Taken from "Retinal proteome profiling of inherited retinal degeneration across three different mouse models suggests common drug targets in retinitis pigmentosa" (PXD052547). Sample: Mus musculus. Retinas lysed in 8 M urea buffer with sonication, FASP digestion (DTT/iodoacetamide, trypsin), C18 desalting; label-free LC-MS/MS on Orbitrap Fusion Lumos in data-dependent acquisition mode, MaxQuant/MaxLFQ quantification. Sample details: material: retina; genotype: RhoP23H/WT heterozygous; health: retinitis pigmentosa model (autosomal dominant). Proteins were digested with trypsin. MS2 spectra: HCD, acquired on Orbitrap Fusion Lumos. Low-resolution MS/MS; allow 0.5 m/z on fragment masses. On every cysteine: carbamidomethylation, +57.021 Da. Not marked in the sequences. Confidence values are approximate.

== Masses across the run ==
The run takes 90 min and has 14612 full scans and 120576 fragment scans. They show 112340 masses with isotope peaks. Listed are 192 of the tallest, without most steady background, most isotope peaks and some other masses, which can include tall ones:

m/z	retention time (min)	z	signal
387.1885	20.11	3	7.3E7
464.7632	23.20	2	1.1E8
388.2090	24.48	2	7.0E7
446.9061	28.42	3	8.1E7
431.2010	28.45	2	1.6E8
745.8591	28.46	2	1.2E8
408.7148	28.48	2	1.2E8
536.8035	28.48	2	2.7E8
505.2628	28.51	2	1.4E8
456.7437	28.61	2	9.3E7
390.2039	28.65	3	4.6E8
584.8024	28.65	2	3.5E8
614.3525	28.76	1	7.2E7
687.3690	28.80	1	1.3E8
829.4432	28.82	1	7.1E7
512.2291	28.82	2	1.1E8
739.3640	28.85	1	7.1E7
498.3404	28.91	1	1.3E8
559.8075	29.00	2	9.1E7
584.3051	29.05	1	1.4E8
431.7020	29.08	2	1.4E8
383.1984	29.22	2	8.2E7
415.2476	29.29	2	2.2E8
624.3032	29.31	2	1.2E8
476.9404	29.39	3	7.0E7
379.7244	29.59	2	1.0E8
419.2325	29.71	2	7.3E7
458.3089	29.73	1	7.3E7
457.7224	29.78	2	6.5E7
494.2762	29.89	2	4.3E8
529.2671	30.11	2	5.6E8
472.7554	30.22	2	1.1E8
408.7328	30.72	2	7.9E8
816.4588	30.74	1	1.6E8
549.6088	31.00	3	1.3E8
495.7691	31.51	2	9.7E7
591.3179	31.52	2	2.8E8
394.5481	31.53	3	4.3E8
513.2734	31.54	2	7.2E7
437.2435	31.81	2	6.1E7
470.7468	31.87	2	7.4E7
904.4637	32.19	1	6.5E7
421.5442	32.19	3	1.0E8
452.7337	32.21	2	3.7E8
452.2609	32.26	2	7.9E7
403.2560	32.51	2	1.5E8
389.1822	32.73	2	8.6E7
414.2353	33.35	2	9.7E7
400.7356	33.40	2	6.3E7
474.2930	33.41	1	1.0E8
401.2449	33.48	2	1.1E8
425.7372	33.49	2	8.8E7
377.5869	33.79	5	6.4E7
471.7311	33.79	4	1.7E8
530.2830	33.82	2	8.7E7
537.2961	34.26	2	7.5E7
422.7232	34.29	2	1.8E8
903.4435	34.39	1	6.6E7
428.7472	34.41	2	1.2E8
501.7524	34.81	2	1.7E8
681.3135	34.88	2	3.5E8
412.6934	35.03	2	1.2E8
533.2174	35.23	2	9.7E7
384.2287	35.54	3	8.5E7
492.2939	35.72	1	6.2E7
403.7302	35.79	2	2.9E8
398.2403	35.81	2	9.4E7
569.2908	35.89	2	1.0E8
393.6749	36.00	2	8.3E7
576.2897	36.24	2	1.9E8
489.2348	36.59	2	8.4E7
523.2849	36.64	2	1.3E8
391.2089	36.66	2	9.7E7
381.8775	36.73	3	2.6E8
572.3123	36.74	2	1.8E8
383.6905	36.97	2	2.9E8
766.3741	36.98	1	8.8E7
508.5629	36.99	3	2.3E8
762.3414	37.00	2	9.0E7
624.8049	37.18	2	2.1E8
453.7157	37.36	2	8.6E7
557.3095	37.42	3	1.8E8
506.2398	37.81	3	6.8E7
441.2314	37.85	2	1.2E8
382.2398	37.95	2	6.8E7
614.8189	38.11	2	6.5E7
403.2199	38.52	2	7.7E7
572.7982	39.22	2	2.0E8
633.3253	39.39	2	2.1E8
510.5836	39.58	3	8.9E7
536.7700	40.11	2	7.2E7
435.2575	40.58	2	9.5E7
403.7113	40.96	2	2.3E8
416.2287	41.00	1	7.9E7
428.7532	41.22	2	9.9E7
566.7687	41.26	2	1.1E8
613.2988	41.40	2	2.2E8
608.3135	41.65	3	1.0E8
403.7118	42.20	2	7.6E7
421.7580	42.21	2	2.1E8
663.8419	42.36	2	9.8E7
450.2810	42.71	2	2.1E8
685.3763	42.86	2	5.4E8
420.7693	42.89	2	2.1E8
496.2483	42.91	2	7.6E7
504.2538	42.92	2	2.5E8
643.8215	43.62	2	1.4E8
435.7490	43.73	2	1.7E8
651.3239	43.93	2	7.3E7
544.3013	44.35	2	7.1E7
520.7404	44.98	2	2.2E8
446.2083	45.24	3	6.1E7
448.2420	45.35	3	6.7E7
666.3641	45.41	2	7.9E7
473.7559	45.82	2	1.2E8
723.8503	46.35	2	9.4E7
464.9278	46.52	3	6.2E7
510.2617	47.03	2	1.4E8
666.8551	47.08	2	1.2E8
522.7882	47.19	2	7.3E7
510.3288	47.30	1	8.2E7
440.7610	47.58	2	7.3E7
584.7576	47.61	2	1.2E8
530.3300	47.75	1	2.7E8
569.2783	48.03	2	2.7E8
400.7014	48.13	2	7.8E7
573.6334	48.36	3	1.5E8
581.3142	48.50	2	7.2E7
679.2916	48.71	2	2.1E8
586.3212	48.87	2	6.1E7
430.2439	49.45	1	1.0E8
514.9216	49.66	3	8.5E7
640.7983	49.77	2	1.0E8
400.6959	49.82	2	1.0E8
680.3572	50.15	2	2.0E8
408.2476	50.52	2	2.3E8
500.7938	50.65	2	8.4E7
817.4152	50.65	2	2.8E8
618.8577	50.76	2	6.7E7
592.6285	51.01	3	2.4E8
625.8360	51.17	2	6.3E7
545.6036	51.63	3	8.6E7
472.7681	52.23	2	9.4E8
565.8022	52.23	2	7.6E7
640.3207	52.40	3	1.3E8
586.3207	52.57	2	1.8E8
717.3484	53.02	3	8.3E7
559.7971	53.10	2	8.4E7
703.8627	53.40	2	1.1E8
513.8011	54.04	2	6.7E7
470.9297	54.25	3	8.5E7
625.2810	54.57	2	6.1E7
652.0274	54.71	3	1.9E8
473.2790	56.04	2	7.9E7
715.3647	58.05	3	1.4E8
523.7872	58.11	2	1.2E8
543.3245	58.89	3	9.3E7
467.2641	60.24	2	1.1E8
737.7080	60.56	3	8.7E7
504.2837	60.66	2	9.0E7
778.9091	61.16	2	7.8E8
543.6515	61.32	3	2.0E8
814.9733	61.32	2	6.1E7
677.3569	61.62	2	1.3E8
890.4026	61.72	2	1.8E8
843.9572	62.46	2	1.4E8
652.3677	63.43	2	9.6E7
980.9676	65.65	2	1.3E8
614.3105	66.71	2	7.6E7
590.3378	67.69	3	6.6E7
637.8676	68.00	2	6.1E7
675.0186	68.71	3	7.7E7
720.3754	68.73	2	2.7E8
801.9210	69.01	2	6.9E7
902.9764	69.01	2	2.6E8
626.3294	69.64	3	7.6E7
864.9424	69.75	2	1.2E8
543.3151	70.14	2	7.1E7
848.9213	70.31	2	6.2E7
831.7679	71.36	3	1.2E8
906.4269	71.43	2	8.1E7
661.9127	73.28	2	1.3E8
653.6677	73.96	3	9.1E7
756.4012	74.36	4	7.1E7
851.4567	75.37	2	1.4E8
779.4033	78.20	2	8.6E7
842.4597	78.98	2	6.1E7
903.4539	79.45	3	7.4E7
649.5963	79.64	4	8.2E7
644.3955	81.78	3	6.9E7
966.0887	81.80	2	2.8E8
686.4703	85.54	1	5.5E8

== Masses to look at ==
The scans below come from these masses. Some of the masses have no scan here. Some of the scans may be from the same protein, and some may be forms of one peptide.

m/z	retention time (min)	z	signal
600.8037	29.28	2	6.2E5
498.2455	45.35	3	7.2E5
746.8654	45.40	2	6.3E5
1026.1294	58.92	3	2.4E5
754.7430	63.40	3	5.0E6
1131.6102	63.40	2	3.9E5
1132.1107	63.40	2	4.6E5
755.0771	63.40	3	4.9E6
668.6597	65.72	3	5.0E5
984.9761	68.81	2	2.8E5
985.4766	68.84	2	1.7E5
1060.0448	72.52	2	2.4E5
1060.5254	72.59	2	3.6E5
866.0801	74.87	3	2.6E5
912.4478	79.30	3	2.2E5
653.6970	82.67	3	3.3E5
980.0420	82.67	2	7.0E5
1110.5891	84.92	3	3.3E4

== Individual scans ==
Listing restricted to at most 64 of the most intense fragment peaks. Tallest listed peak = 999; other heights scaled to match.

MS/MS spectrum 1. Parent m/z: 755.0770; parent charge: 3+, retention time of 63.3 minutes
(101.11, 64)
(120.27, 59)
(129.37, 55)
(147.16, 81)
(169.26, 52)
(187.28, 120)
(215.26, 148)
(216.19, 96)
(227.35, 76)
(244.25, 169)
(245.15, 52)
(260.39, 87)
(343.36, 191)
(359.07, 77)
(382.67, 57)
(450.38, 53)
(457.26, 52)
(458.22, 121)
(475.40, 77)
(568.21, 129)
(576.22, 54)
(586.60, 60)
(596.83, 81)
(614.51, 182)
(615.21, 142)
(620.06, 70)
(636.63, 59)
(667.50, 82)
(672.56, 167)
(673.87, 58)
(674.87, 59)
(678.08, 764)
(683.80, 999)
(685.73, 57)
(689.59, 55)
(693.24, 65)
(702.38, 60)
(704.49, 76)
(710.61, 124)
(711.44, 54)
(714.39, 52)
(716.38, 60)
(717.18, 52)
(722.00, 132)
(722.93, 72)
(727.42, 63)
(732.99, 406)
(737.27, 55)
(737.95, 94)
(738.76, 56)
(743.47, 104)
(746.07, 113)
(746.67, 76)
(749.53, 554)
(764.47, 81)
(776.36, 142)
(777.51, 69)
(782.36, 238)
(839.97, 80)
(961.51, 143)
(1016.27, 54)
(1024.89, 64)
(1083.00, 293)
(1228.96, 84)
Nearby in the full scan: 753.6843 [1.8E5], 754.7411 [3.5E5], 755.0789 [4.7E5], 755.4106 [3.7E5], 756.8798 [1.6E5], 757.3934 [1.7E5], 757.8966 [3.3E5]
Matched peaks: {"y1": 147.16, "a2": 187.28, "b2": 215.26, "y2": 260.39, "b3": 343.36, "b4": 458.22, "y4": 475.40, "y11++": 615.21, "y6-NH3 or a6": 672.56, "y18-H2O+++": 678.08, "y12++": 683.80, "y6": 689.59, "y13++": 732.99, "precursor-H2O+++": 749.53, "y7": 776.36, "y7 isotope": 777.51, "b7-NH3 or y14++": 782.36, "y15++": 839.97, "y17++": 961.51, "y18-H2O++": 1016.27, "y19++": 1083.00, "y11": 1228.96}
Ranking:
1) VDQDQNVVHPQ[Deamidated]LLSLTSQLK	weak
2) VDQDQNVVHPQLLSLTSQLK via the M+1 peak	very weak

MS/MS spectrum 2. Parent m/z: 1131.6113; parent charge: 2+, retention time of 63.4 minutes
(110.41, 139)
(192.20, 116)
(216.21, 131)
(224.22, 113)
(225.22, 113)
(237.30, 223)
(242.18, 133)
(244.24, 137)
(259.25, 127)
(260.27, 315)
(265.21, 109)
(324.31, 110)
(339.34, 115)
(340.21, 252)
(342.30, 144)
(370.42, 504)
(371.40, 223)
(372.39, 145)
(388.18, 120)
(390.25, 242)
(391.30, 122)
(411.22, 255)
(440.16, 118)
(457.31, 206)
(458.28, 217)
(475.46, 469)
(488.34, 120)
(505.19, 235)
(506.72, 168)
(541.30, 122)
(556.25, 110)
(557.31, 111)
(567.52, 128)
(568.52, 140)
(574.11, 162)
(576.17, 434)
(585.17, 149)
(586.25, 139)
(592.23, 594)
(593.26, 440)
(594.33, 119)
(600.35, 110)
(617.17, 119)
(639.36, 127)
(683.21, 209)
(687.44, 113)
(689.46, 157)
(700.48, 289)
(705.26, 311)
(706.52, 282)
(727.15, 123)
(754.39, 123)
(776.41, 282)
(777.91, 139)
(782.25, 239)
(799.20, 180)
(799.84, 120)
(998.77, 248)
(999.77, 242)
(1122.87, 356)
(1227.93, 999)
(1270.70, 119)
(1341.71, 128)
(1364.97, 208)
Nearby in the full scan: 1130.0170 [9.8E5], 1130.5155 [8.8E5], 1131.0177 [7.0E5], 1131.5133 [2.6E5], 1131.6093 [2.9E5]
Matched peaks: {"imm. H": 110.41, "y2": 260.27, "y3-H2O": 370.42, "y3": 388.18, "b4-H2O": 440.16, "y4-H2O": 457.31, "b4": 458.28, "y4": 475.46, "b5-H2O": 568.52, "y5": 576.17, "y12++ or b6-NH3": 683.21, "y6": 689.46, "b6": 700.48, "y7": 776.41, "y14++ or b7-NH3": 782.25, "precursor-H2O++": 1122.87, "y11": 1227.93, "y12": 1364.97}
Ranking:
1) VDQDQNVVHPQLLSLTSQLK	very strong

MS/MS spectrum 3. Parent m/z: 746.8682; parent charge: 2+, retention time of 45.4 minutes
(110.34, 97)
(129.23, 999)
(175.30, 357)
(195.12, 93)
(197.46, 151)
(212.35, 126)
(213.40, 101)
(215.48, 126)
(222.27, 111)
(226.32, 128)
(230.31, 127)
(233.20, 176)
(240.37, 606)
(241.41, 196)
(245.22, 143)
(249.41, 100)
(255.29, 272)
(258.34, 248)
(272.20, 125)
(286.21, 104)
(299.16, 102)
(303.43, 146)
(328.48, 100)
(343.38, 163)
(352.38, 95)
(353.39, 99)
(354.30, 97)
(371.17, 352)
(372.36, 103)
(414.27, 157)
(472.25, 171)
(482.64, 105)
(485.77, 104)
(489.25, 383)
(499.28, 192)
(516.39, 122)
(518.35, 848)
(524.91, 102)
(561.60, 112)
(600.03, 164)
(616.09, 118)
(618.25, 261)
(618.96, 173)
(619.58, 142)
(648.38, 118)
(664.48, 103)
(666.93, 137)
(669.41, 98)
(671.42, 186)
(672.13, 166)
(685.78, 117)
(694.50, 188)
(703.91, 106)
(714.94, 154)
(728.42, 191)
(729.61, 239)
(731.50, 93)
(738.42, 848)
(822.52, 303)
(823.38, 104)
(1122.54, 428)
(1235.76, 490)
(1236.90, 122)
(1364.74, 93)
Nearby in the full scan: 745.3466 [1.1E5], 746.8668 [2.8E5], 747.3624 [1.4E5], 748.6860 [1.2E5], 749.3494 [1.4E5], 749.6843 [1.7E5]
Matched peaks: {"y1": 175.30, "a2": 230.31, "b2-H2O": 240.37, "b2": 258.34, "y2-NH3": 286.21, "y2": 303.43, "a3": 343.38, "b3-H2O": 353.39, "b3": 371.17, "b3 isotope": 372.36, "y3-NH3": 472.25, "y3": 489.25, "y4": 618.25, "b6": 671.42, "b7": 728.42, "y6": 822.52, "y6 isotope": 823.38, "y9": 1122.54, "y10": 1235.76, "y10 isotope": 1236.90, "y11": 1364.74}
Ranking:
1) KEIGQDGFEWQR	very strong

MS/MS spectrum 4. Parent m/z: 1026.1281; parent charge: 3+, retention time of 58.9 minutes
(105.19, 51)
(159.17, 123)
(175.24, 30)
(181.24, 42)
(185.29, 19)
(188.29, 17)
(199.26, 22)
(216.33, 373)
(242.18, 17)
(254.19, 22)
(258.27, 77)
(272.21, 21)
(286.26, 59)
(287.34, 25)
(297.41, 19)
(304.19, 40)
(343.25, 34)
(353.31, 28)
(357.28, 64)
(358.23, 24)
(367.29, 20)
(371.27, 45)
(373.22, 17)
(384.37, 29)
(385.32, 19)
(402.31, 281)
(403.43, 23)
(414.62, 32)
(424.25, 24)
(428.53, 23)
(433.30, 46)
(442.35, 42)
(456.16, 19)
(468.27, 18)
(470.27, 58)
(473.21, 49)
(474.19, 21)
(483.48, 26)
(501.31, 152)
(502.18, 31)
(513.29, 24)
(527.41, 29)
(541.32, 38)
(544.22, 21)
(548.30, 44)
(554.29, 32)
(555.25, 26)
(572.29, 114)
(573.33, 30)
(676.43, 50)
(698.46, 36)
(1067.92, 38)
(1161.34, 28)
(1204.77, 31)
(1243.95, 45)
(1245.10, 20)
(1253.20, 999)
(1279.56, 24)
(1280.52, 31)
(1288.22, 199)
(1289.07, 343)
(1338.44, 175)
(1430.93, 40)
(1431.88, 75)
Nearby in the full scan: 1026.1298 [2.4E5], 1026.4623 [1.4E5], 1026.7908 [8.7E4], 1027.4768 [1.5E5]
Matched peaks: {"imm. W": 159.17, "y1": 175.24, "b2": 216.33, "y2-H2O": 286.26, "y2": 304.19, "b3": 402.31, "y3": 433.30, "b4": 501.31, "b4 isotope": 502.18, "y4": 548.30, "b5-H2O": 554.29, "b5": 572.29, "b5 isotope": 573.33, "y5": 676.43, "y21++": 1204.77, "y22++": 1253.20, "y24++": 1338.44}
Ranking:
1) SQWVAPSSVVLDDEGQN[Deamidated]EDDVEKDEER	weak
2) SQWVAPSSVVLDDEGQ[Deamidated]NEDDVEKDEER	very weak
The peaks do not settle the modification site.

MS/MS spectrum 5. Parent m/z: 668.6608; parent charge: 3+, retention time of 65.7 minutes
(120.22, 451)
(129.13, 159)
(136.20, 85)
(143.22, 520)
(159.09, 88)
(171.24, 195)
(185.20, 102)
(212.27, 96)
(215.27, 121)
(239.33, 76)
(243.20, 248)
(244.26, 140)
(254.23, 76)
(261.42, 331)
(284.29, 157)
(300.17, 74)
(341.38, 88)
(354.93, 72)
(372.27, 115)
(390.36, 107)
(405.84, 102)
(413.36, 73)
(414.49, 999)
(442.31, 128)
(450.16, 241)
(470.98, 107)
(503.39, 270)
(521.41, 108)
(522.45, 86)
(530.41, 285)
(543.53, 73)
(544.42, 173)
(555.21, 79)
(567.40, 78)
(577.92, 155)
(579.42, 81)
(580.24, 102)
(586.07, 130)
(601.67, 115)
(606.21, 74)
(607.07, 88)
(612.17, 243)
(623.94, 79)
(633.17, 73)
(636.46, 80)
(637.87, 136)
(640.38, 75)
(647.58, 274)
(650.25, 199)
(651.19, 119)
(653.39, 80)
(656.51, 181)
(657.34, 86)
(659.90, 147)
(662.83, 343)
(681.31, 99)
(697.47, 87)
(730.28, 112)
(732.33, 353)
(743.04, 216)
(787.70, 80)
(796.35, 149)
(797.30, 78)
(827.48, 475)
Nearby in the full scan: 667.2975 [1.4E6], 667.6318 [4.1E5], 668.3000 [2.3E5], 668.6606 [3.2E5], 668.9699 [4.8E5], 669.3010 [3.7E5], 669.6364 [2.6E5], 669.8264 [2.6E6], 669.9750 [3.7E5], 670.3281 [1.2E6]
Matched peaks: {"imm. F": 120.22, "y1-H2O": 129.13, "imm. Y": 136.20, "a2": 143.22, "b2": 171.24, "y2-H2O": 243.20, "y2 or y4++": 261.42, "b3": 284.29, "b4": 413.36, "y4-H2O": 503.39, "y4": 521.41, "y9++": 586.07, "y5": 636.46, "precursor-H2O+++": 662.83, "y11++": 732.33, "y12++": 796.35}
Ranking:
1) GILEEYEKENYDFLNK	very strong

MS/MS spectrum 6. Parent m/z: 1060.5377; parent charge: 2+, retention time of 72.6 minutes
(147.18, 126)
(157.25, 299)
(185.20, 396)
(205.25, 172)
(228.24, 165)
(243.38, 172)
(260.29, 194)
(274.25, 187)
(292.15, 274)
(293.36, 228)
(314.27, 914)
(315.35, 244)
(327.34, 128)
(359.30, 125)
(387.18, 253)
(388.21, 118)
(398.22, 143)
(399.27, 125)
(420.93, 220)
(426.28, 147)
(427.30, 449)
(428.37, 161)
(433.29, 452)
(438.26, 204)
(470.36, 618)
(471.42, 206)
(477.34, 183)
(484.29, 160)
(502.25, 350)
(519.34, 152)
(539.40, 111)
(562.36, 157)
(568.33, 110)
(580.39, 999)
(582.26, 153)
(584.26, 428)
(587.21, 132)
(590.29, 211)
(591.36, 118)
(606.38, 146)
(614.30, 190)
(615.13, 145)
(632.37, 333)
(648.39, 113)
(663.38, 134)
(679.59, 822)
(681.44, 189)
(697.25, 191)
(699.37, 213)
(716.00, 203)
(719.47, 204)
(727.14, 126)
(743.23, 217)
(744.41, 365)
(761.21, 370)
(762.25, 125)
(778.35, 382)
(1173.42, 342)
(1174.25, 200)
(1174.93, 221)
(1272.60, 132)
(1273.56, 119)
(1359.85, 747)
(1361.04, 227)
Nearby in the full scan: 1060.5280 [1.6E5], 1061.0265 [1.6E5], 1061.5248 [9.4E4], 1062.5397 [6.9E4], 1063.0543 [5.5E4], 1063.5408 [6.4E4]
Matched peaks: {"y1": 147.18, "a2": 157.25, "b2": 185.20, "y2": 260.29, "b3": 314.27, "b4": 427.30, "b4 isotope": 428.37, "y4": 470.36, "y4 isotope": 471.42, "a5": 562.36, "y5": 584.26, "b5": 590.29, "y6-H2O": 681.44, "y6": 699.37, "b6": 719.47, "y11": 1173.42, "y11 isotope": 1174.25, "y12 or b12-H2O": 1272.60}
Ranking:
1) AIEIYEQ[Deamidated]VGANTMDNPLLK	weak
2) AIEIYEQVGANTMDNPLLK via the M+1 peak	very weak
3) AIEIYEQVGAN[Deamidated]TMDNPLLK	very weak

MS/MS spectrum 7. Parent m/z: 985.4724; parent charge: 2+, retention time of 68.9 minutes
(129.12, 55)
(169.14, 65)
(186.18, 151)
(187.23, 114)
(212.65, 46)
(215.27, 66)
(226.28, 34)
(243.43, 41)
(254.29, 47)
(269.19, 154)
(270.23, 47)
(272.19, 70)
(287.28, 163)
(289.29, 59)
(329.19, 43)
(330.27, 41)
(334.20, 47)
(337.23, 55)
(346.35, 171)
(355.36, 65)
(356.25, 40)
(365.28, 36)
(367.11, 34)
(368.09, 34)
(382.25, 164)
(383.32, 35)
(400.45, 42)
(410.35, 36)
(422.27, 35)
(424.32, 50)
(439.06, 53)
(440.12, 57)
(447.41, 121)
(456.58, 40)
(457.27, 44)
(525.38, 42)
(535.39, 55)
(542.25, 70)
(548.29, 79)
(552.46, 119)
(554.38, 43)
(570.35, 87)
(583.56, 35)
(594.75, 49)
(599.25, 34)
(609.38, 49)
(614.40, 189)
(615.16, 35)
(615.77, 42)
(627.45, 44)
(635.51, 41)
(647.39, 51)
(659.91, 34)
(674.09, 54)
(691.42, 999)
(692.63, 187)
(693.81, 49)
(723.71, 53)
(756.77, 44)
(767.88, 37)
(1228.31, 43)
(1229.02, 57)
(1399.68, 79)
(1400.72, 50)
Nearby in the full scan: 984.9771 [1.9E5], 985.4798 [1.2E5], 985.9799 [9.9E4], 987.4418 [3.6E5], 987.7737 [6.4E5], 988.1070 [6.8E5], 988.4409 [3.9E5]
Matched peaks: {"b2-NH3": 169.14, "b2": 186.18, "y2-NH3": 215.27, "b3-H2O": 269.19, "y3-NH3": 272.19, "b3": 287.28, "y3": 289.29, "y4-NH3": 329.19, "y4": 346.35, "b4-H2O": 382.25, "b4": 400.45, "y5": 447.41, "b5": 457.27, "b6-H2O": 552.46, "b6": 570.35, "b7-H2O": 609.38, "b7": 627.45, "y7": 691.42, "y14": 1399.68, "y14 isotope": 1400.72}
Ranking:
1) GQTLGLGNTSFSDPFTGGGR via the M+1 peak	moderate
2) GQTLGLGN[Deamidated]TSFSDPFTGGGR	very weak
Deamidation and a 13C precursor both add about 1 Da.

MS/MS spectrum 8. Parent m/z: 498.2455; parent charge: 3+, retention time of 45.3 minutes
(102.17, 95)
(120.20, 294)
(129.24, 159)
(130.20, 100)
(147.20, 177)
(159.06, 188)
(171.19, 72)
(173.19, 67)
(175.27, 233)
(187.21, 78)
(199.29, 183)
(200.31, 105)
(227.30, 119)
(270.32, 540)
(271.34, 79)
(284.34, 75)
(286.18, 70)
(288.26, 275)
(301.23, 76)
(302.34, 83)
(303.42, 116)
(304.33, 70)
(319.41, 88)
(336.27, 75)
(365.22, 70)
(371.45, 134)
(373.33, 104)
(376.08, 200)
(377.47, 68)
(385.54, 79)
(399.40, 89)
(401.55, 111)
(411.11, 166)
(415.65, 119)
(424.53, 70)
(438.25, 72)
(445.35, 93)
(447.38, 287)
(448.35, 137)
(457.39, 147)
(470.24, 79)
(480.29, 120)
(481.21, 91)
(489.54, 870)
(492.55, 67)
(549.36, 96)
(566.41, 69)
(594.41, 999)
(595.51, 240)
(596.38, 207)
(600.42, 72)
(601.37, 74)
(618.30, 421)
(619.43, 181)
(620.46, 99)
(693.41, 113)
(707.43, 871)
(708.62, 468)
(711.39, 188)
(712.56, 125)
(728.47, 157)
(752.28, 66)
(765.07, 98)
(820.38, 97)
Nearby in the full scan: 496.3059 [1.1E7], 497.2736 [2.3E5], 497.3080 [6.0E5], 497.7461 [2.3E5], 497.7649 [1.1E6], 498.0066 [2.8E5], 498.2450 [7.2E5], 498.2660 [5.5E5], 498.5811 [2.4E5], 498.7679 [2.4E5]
The same neutral mass as scan 3, at another charge and at about the same time. Recurring here: that scan's b3, b7, y1, y2 and y3.
Matched peaks: {"imm. F": 120.20, "imm. W": 159.06, "y1": 175.27, "y2-NH3": 286.18, "y2": 303.42, "b6++": 336.27, "b3": 371.45, "b8++": 438.25, "y3": 489.54, "precursor-H2O+++": 492.55, "y4-H2O": 600.42, "y4-NH3": 601.37, "y4 or y10++": 618.30, "b7": 728.47}
Ranking:
1) KEIGQDGFEWQR	very strong

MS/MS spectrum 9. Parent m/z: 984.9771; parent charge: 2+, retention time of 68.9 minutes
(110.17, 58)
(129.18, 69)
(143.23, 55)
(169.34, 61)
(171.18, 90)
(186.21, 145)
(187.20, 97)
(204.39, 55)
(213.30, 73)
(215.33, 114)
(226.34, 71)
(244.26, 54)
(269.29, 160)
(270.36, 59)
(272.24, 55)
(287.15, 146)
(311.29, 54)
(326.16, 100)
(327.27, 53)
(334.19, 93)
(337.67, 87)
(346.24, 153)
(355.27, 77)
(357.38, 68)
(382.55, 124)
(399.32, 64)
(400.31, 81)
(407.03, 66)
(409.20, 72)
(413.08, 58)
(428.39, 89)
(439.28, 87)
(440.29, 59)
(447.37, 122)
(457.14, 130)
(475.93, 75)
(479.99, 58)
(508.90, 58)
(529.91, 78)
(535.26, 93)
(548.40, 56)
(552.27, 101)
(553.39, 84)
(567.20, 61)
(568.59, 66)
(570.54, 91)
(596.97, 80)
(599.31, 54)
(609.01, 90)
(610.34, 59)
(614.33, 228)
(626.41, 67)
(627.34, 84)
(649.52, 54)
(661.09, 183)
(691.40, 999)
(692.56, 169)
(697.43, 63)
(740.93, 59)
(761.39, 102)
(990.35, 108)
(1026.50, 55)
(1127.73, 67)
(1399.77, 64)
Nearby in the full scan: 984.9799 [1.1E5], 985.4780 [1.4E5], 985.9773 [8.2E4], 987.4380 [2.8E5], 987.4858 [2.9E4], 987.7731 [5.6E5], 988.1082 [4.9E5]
Matched peaks: {"b2": 186.21, "b3-H2O": 269.29, "y3-NH3": 272.24, "b3": 287.15, "y4": 346.24, "b4": 400.31, "b5-H2O": 439.28, "y5": 447.37, "b5": 457.14, "b6-H2O": 552.27, "b6": 570.54, "a7": 599.31, "b7-NH3": 610.34, "b7": 627.34, "y7": 691.40, "y7 isotope": 692.56, "y11": 1127.73, "y14": 1399.77}
Ranking:
1) GQTLGLGNTSFSDPFTGGGR	very strong

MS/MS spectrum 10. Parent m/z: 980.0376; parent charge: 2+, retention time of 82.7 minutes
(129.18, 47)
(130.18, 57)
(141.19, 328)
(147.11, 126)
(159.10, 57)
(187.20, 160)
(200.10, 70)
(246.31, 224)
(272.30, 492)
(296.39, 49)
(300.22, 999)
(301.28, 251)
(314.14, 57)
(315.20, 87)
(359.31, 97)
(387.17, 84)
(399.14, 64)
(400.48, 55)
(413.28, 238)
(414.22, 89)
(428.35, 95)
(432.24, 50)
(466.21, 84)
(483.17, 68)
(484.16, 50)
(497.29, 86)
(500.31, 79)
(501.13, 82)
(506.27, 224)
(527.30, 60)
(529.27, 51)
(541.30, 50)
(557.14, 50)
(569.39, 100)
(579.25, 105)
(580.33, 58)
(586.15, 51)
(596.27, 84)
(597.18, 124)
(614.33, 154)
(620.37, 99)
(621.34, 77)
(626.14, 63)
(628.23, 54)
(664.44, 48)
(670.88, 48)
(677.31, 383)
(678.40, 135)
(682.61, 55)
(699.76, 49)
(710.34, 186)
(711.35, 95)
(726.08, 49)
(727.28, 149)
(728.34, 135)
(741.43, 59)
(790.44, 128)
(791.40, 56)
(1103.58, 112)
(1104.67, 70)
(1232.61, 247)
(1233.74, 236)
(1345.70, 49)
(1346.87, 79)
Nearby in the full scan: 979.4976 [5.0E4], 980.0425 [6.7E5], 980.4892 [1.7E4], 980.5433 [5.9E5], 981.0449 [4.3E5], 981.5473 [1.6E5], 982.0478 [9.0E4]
Matched peaks: {"y1-H2O": 129.18, "y1-NH3": 130.18, "y1": 147.11, "imm. W": 159.10, "y2": 246.31, "a2": 272.30, "b2": 300.22, "y3": 359.31, "b3": 413.28, "b3 isotope": 414.22, "b4": 500.31, "y4": 506.27, "b5-H2O": 596.27, "b5-NH3": 597.18, "b5": 614.33, "y5": 620.37, "y12-H2O++": 664.44, "y6": 677.31, "y6 isotope": 678.40, "b6-NH3": 710.34, "b6-NH3 isotope": 711.35, "b6": 727.28, "y7": 790.44, "y7 isotope": 791.40, "y10": 1103.58, "y10 isotope": 1104.67, "y11": 1232.61, "y11 isotope": 1233.74, "y12": 1345.70}
Ranking:
1) LWISNLEAQNLGNFIVK	very strong

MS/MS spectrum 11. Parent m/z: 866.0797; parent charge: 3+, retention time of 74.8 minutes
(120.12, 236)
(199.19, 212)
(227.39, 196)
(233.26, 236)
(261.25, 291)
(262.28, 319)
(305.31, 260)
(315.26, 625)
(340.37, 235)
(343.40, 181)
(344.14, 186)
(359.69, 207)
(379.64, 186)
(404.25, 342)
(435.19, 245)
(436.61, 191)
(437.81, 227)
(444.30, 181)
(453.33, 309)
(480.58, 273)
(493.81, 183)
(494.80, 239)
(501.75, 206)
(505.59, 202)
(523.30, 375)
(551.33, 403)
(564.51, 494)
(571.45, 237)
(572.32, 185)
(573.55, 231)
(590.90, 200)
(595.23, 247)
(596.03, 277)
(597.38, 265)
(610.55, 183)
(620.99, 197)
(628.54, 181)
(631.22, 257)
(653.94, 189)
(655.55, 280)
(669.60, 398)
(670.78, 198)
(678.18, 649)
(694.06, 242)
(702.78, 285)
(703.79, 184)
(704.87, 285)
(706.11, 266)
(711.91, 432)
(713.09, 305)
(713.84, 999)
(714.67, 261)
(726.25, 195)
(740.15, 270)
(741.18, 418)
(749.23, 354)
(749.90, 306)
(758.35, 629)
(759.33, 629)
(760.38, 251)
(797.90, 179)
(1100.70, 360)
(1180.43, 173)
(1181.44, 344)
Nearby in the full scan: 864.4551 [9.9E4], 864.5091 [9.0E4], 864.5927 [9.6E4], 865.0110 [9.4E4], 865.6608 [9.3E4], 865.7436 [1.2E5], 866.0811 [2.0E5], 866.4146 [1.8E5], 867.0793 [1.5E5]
Matched peaks: {"b3": 315.26, "y8++": 493.81, "b5-NH3": 523.30, "b10++": 564.51, "y5": 595.23, "b11++": 620.99, "b12++ or y12++": 678.18, "b13++": 713.84, "b14++": 749.23, "y6": 758.35}
Ranking:
1) KADPQEAINCLNAAIDIYTDM[Oxidation]GR via the M+1 peak	weak
2) KADPQEAINCLN[Deamidated]AAIDIYTDM[Oxidation]GR	very weak
3) KADPQEAIN[Deamidated]CLNAAIDIYTDM[Oxidation]GR	very weak

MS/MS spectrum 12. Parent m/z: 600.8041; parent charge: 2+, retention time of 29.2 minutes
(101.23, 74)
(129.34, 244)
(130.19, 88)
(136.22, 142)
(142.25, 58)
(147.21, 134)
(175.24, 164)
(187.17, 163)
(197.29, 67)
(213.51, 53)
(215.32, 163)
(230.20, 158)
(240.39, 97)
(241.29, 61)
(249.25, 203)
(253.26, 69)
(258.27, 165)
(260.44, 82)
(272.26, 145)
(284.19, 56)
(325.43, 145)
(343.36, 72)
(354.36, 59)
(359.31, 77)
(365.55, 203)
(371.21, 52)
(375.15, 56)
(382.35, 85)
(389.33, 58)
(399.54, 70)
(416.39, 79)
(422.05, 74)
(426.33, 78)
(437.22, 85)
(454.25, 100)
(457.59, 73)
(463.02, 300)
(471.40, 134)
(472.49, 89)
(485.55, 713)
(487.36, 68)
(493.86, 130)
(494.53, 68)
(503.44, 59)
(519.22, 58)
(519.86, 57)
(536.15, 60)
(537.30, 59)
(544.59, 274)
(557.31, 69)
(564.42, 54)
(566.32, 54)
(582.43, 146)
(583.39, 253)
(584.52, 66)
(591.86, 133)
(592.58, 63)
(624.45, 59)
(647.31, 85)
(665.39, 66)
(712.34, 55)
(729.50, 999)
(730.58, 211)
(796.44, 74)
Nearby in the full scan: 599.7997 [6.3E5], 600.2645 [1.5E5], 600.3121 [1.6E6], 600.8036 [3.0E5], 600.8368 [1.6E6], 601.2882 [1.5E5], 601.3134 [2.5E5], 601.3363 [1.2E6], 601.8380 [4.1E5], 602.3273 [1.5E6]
Matched peaks: {"y1": 175.24, "a2": 187.17, "b2-H2O": 197.29, "b2": 215.32, "b3 or y2": 272.26, "y10++": 493.86, "b7-H2O": 564.42, "b7": 582.43, "precursor-H2O++": 591.86, "b8": 729.50, "b8 isotope": 730.58}
Ranking:
1) DVGAAPAFEAPR	strong

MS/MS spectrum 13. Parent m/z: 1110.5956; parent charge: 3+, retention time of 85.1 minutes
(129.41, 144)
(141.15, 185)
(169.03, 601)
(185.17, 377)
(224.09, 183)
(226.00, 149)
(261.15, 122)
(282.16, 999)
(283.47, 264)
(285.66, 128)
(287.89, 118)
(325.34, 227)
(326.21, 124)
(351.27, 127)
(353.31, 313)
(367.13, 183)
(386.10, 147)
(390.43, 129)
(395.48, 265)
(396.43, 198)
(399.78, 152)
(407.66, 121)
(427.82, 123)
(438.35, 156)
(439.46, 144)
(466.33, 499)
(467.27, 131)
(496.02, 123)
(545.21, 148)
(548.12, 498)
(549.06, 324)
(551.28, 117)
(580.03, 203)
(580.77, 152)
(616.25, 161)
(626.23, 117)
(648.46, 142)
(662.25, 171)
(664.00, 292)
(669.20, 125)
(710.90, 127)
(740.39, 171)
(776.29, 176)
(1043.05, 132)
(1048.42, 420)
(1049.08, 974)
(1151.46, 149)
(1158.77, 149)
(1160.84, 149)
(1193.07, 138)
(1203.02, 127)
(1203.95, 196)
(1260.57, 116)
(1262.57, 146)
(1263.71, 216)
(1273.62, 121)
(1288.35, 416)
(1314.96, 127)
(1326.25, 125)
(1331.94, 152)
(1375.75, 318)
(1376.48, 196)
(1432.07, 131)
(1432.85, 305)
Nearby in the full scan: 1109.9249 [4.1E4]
Matched peaks: none made
Ranking: not identified

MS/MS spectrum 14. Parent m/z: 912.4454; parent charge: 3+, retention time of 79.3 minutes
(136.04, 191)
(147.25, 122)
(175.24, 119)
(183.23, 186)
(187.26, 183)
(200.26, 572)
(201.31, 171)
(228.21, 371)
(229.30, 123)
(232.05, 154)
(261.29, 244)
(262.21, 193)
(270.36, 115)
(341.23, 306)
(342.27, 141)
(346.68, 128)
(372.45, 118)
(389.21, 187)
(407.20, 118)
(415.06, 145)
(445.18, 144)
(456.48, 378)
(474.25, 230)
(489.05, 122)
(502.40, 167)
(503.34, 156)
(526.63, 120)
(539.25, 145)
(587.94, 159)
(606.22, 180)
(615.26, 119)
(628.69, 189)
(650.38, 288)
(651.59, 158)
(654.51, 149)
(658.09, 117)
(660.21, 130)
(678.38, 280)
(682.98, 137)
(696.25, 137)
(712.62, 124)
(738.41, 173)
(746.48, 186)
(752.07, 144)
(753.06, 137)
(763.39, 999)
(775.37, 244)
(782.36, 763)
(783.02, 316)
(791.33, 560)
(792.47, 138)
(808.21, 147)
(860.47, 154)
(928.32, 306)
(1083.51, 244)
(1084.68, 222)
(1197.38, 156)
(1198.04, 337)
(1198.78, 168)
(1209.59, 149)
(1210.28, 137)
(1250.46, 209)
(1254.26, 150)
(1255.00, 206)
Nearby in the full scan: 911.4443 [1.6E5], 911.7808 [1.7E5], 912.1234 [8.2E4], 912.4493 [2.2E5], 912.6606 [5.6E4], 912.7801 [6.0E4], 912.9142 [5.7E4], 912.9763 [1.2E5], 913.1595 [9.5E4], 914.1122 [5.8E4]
Matched peaks: {"y1": 147.25, "a2": 200.26, "b2": 228.21, "b3": 341.23, "y3-H2O": 389.21, "y3": 407.20, "b4": 456.48, "y16+++": 628.69, "y12++": 712.62, "b7-NH3": 738.41, "y19++": 1083.51, "y21++": 1198.04, "y22++": 1254.26}
Ranking:
1) NLLDIDAPVTVCGDIHGQFFDLM[Oxidation]K via the M+1 peak	weak

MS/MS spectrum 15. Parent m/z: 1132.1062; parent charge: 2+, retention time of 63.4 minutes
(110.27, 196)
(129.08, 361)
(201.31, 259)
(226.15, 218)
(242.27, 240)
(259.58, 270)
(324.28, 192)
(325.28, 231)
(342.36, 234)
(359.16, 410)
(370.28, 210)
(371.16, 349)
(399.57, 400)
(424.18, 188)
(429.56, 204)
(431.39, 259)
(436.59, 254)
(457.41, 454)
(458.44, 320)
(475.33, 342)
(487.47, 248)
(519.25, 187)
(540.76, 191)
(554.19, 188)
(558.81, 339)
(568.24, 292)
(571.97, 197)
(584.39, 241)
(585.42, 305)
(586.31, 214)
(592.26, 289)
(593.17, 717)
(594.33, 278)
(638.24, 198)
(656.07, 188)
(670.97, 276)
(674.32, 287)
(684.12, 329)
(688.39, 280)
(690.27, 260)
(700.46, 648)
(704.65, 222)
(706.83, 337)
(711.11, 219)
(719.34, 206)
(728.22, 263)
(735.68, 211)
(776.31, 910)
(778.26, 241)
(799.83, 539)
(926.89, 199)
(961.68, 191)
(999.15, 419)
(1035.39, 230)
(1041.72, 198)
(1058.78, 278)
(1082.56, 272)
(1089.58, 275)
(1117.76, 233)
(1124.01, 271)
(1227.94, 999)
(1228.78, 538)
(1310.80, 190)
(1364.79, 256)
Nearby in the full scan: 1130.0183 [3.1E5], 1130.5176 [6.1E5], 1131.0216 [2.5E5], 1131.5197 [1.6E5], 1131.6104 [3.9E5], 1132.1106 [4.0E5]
Matched peaks: {"imm. H": 110.27, "y2-H2O": 242.27, "b3-H2O": 325.28, "y3-H2O": 370.28, "y4": 475.33, "b5-H2O": 568.24, "b6": 700.46, "y7": 776.31, "b19++": 1058.78, "y19++": 1082.56, "y11": 1227.94, "y11 isotope": 1228.78, "y12": 1364.79}
Ranking:
1) VDQDQNVVHPQLLSLTSQLK via the M+1 peak	moderate
2) VDQDQNVVHPQ[Deamidated]LLSLTSQLK	very weak
Deamidation and a 13C precursor both add about 1 Da.

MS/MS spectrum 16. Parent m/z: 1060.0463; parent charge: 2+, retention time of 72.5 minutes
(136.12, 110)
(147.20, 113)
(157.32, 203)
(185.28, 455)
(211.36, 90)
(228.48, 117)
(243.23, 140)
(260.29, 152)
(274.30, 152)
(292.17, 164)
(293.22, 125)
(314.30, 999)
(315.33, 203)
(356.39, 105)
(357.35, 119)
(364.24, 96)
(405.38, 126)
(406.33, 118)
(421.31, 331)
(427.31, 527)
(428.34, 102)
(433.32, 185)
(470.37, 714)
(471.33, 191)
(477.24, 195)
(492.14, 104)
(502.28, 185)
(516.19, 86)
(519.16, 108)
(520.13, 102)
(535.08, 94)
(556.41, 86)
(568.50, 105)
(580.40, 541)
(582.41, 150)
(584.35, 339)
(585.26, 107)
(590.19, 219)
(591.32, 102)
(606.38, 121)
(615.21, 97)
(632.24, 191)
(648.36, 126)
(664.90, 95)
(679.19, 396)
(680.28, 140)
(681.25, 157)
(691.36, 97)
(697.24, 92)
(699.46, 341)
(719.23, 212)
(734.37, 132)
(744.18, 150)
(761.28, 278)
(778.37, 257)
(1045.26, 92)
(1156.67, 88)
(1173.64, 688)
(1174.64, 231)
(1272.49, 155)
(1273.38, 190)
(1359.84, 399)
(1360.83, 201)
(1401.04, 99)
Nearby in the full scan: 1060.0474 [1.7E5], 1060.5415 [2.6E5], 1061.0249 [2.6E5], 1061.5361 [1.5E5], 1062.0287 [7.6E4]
Matched peaks: {"imm. Y": 136.12, "y1": 147.20, "a2": 157.32, "b2": 185.28, "y2-NH3": 243.23, "y2": 260.29, "b3": 314.30, "y3-NH3": 356.39, "b4": 427.31, "b4 isotope": 428.34, "y4": 470.37, "y4 isotope": 471.33, "y5": 584.35, "y5 isotope": 585.26, "b5": 590.19, "b5 isotope": 591.32, "a6": 691.36, "y6": 699.46, "b6": 719.23, "y11-NH3": 1156.67, "y11": 1173.64, "y11 isotope": 1174.64, "y12 or b12-NH3": 1272.49}
Ranking:
1) AIEIYEQVGANTMDNPLLK	very strong

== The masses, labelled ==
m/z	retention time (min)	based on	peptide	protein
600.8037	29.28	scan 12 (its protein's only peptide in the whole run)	DVGAAPAFEAPR	Uncharacterized protein (Q8BH39) (rests on one peptide)
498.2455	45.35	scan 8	KEIGQDGFEWQR	Map4
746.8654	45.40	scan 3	KEIGQDGFEWQR	Map4
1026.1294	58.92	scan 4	SQWVAPSSVVLDDEGQN[Deamidated]EDDVEKDEER (site uncertain)	Dis3
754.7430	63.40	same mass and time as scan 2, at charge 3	VDQDQNVVHPQLLSLTSQLK	Slc12a5
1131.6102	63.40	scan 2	VDQDQNVVHPQLLSLTSQLK	Slc12a5
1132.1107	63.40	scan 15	VDQDQNVVHPQLLSLTSQLK via the M+1 peak (uncertain)	Slc12a5
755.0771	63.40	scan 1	VDQDQNVVHPQ[Deamidated]LLSLTSQLK (modification uncertain)	Slc12a5
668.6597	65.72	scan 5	GILEEYEKENYDFLNK	Rgs9
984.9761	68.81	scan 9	GQTLGLGNTSFSDPFTGGGR	Plaa
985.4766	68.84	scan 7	GQTLGLGNTSFSDPFTGGGR via the M+1 peak (uncertain)	Plaa
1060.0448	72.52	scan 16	AIEIYEQVGANTMDNPLLK	Napb
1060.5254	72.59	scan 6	AIEIYEQ[Deamidated]VGANTMDNPLLK (modification uncertain)	Napb
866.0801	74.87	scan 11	KADPQEAINCLNAAIDIYTDM[Oxidation]GR via the M+1 peak (modification uncertain)	Napb
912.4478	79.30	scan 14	NLLDIDAPVTVCGDIHGQFFDLM[Oxidation]K via the M+1 peak (uncertain)	Ppp3ca, if the peptide is right
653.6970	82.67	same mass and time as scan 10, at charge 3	LWISNLEAQNLGNFIVK	Rgs9
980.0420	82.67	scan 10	LWISNLEAQNLGNFIVK	Rgs9
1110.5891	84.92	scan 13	no label	-

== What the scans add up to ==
- Scans 5 and 10: 2 peptides of Regulator of G-protein signaling 9 (Rgs9, O54828). These scans cover residues 63-79 and 134-149 of its 675 residues.
- Scans 6, 11 and 16: 2 peptides of Beta-soluble NSF attachment protein (Napb, P28663). These scans cover residues 94-116 and 181-199 of its 298 residues.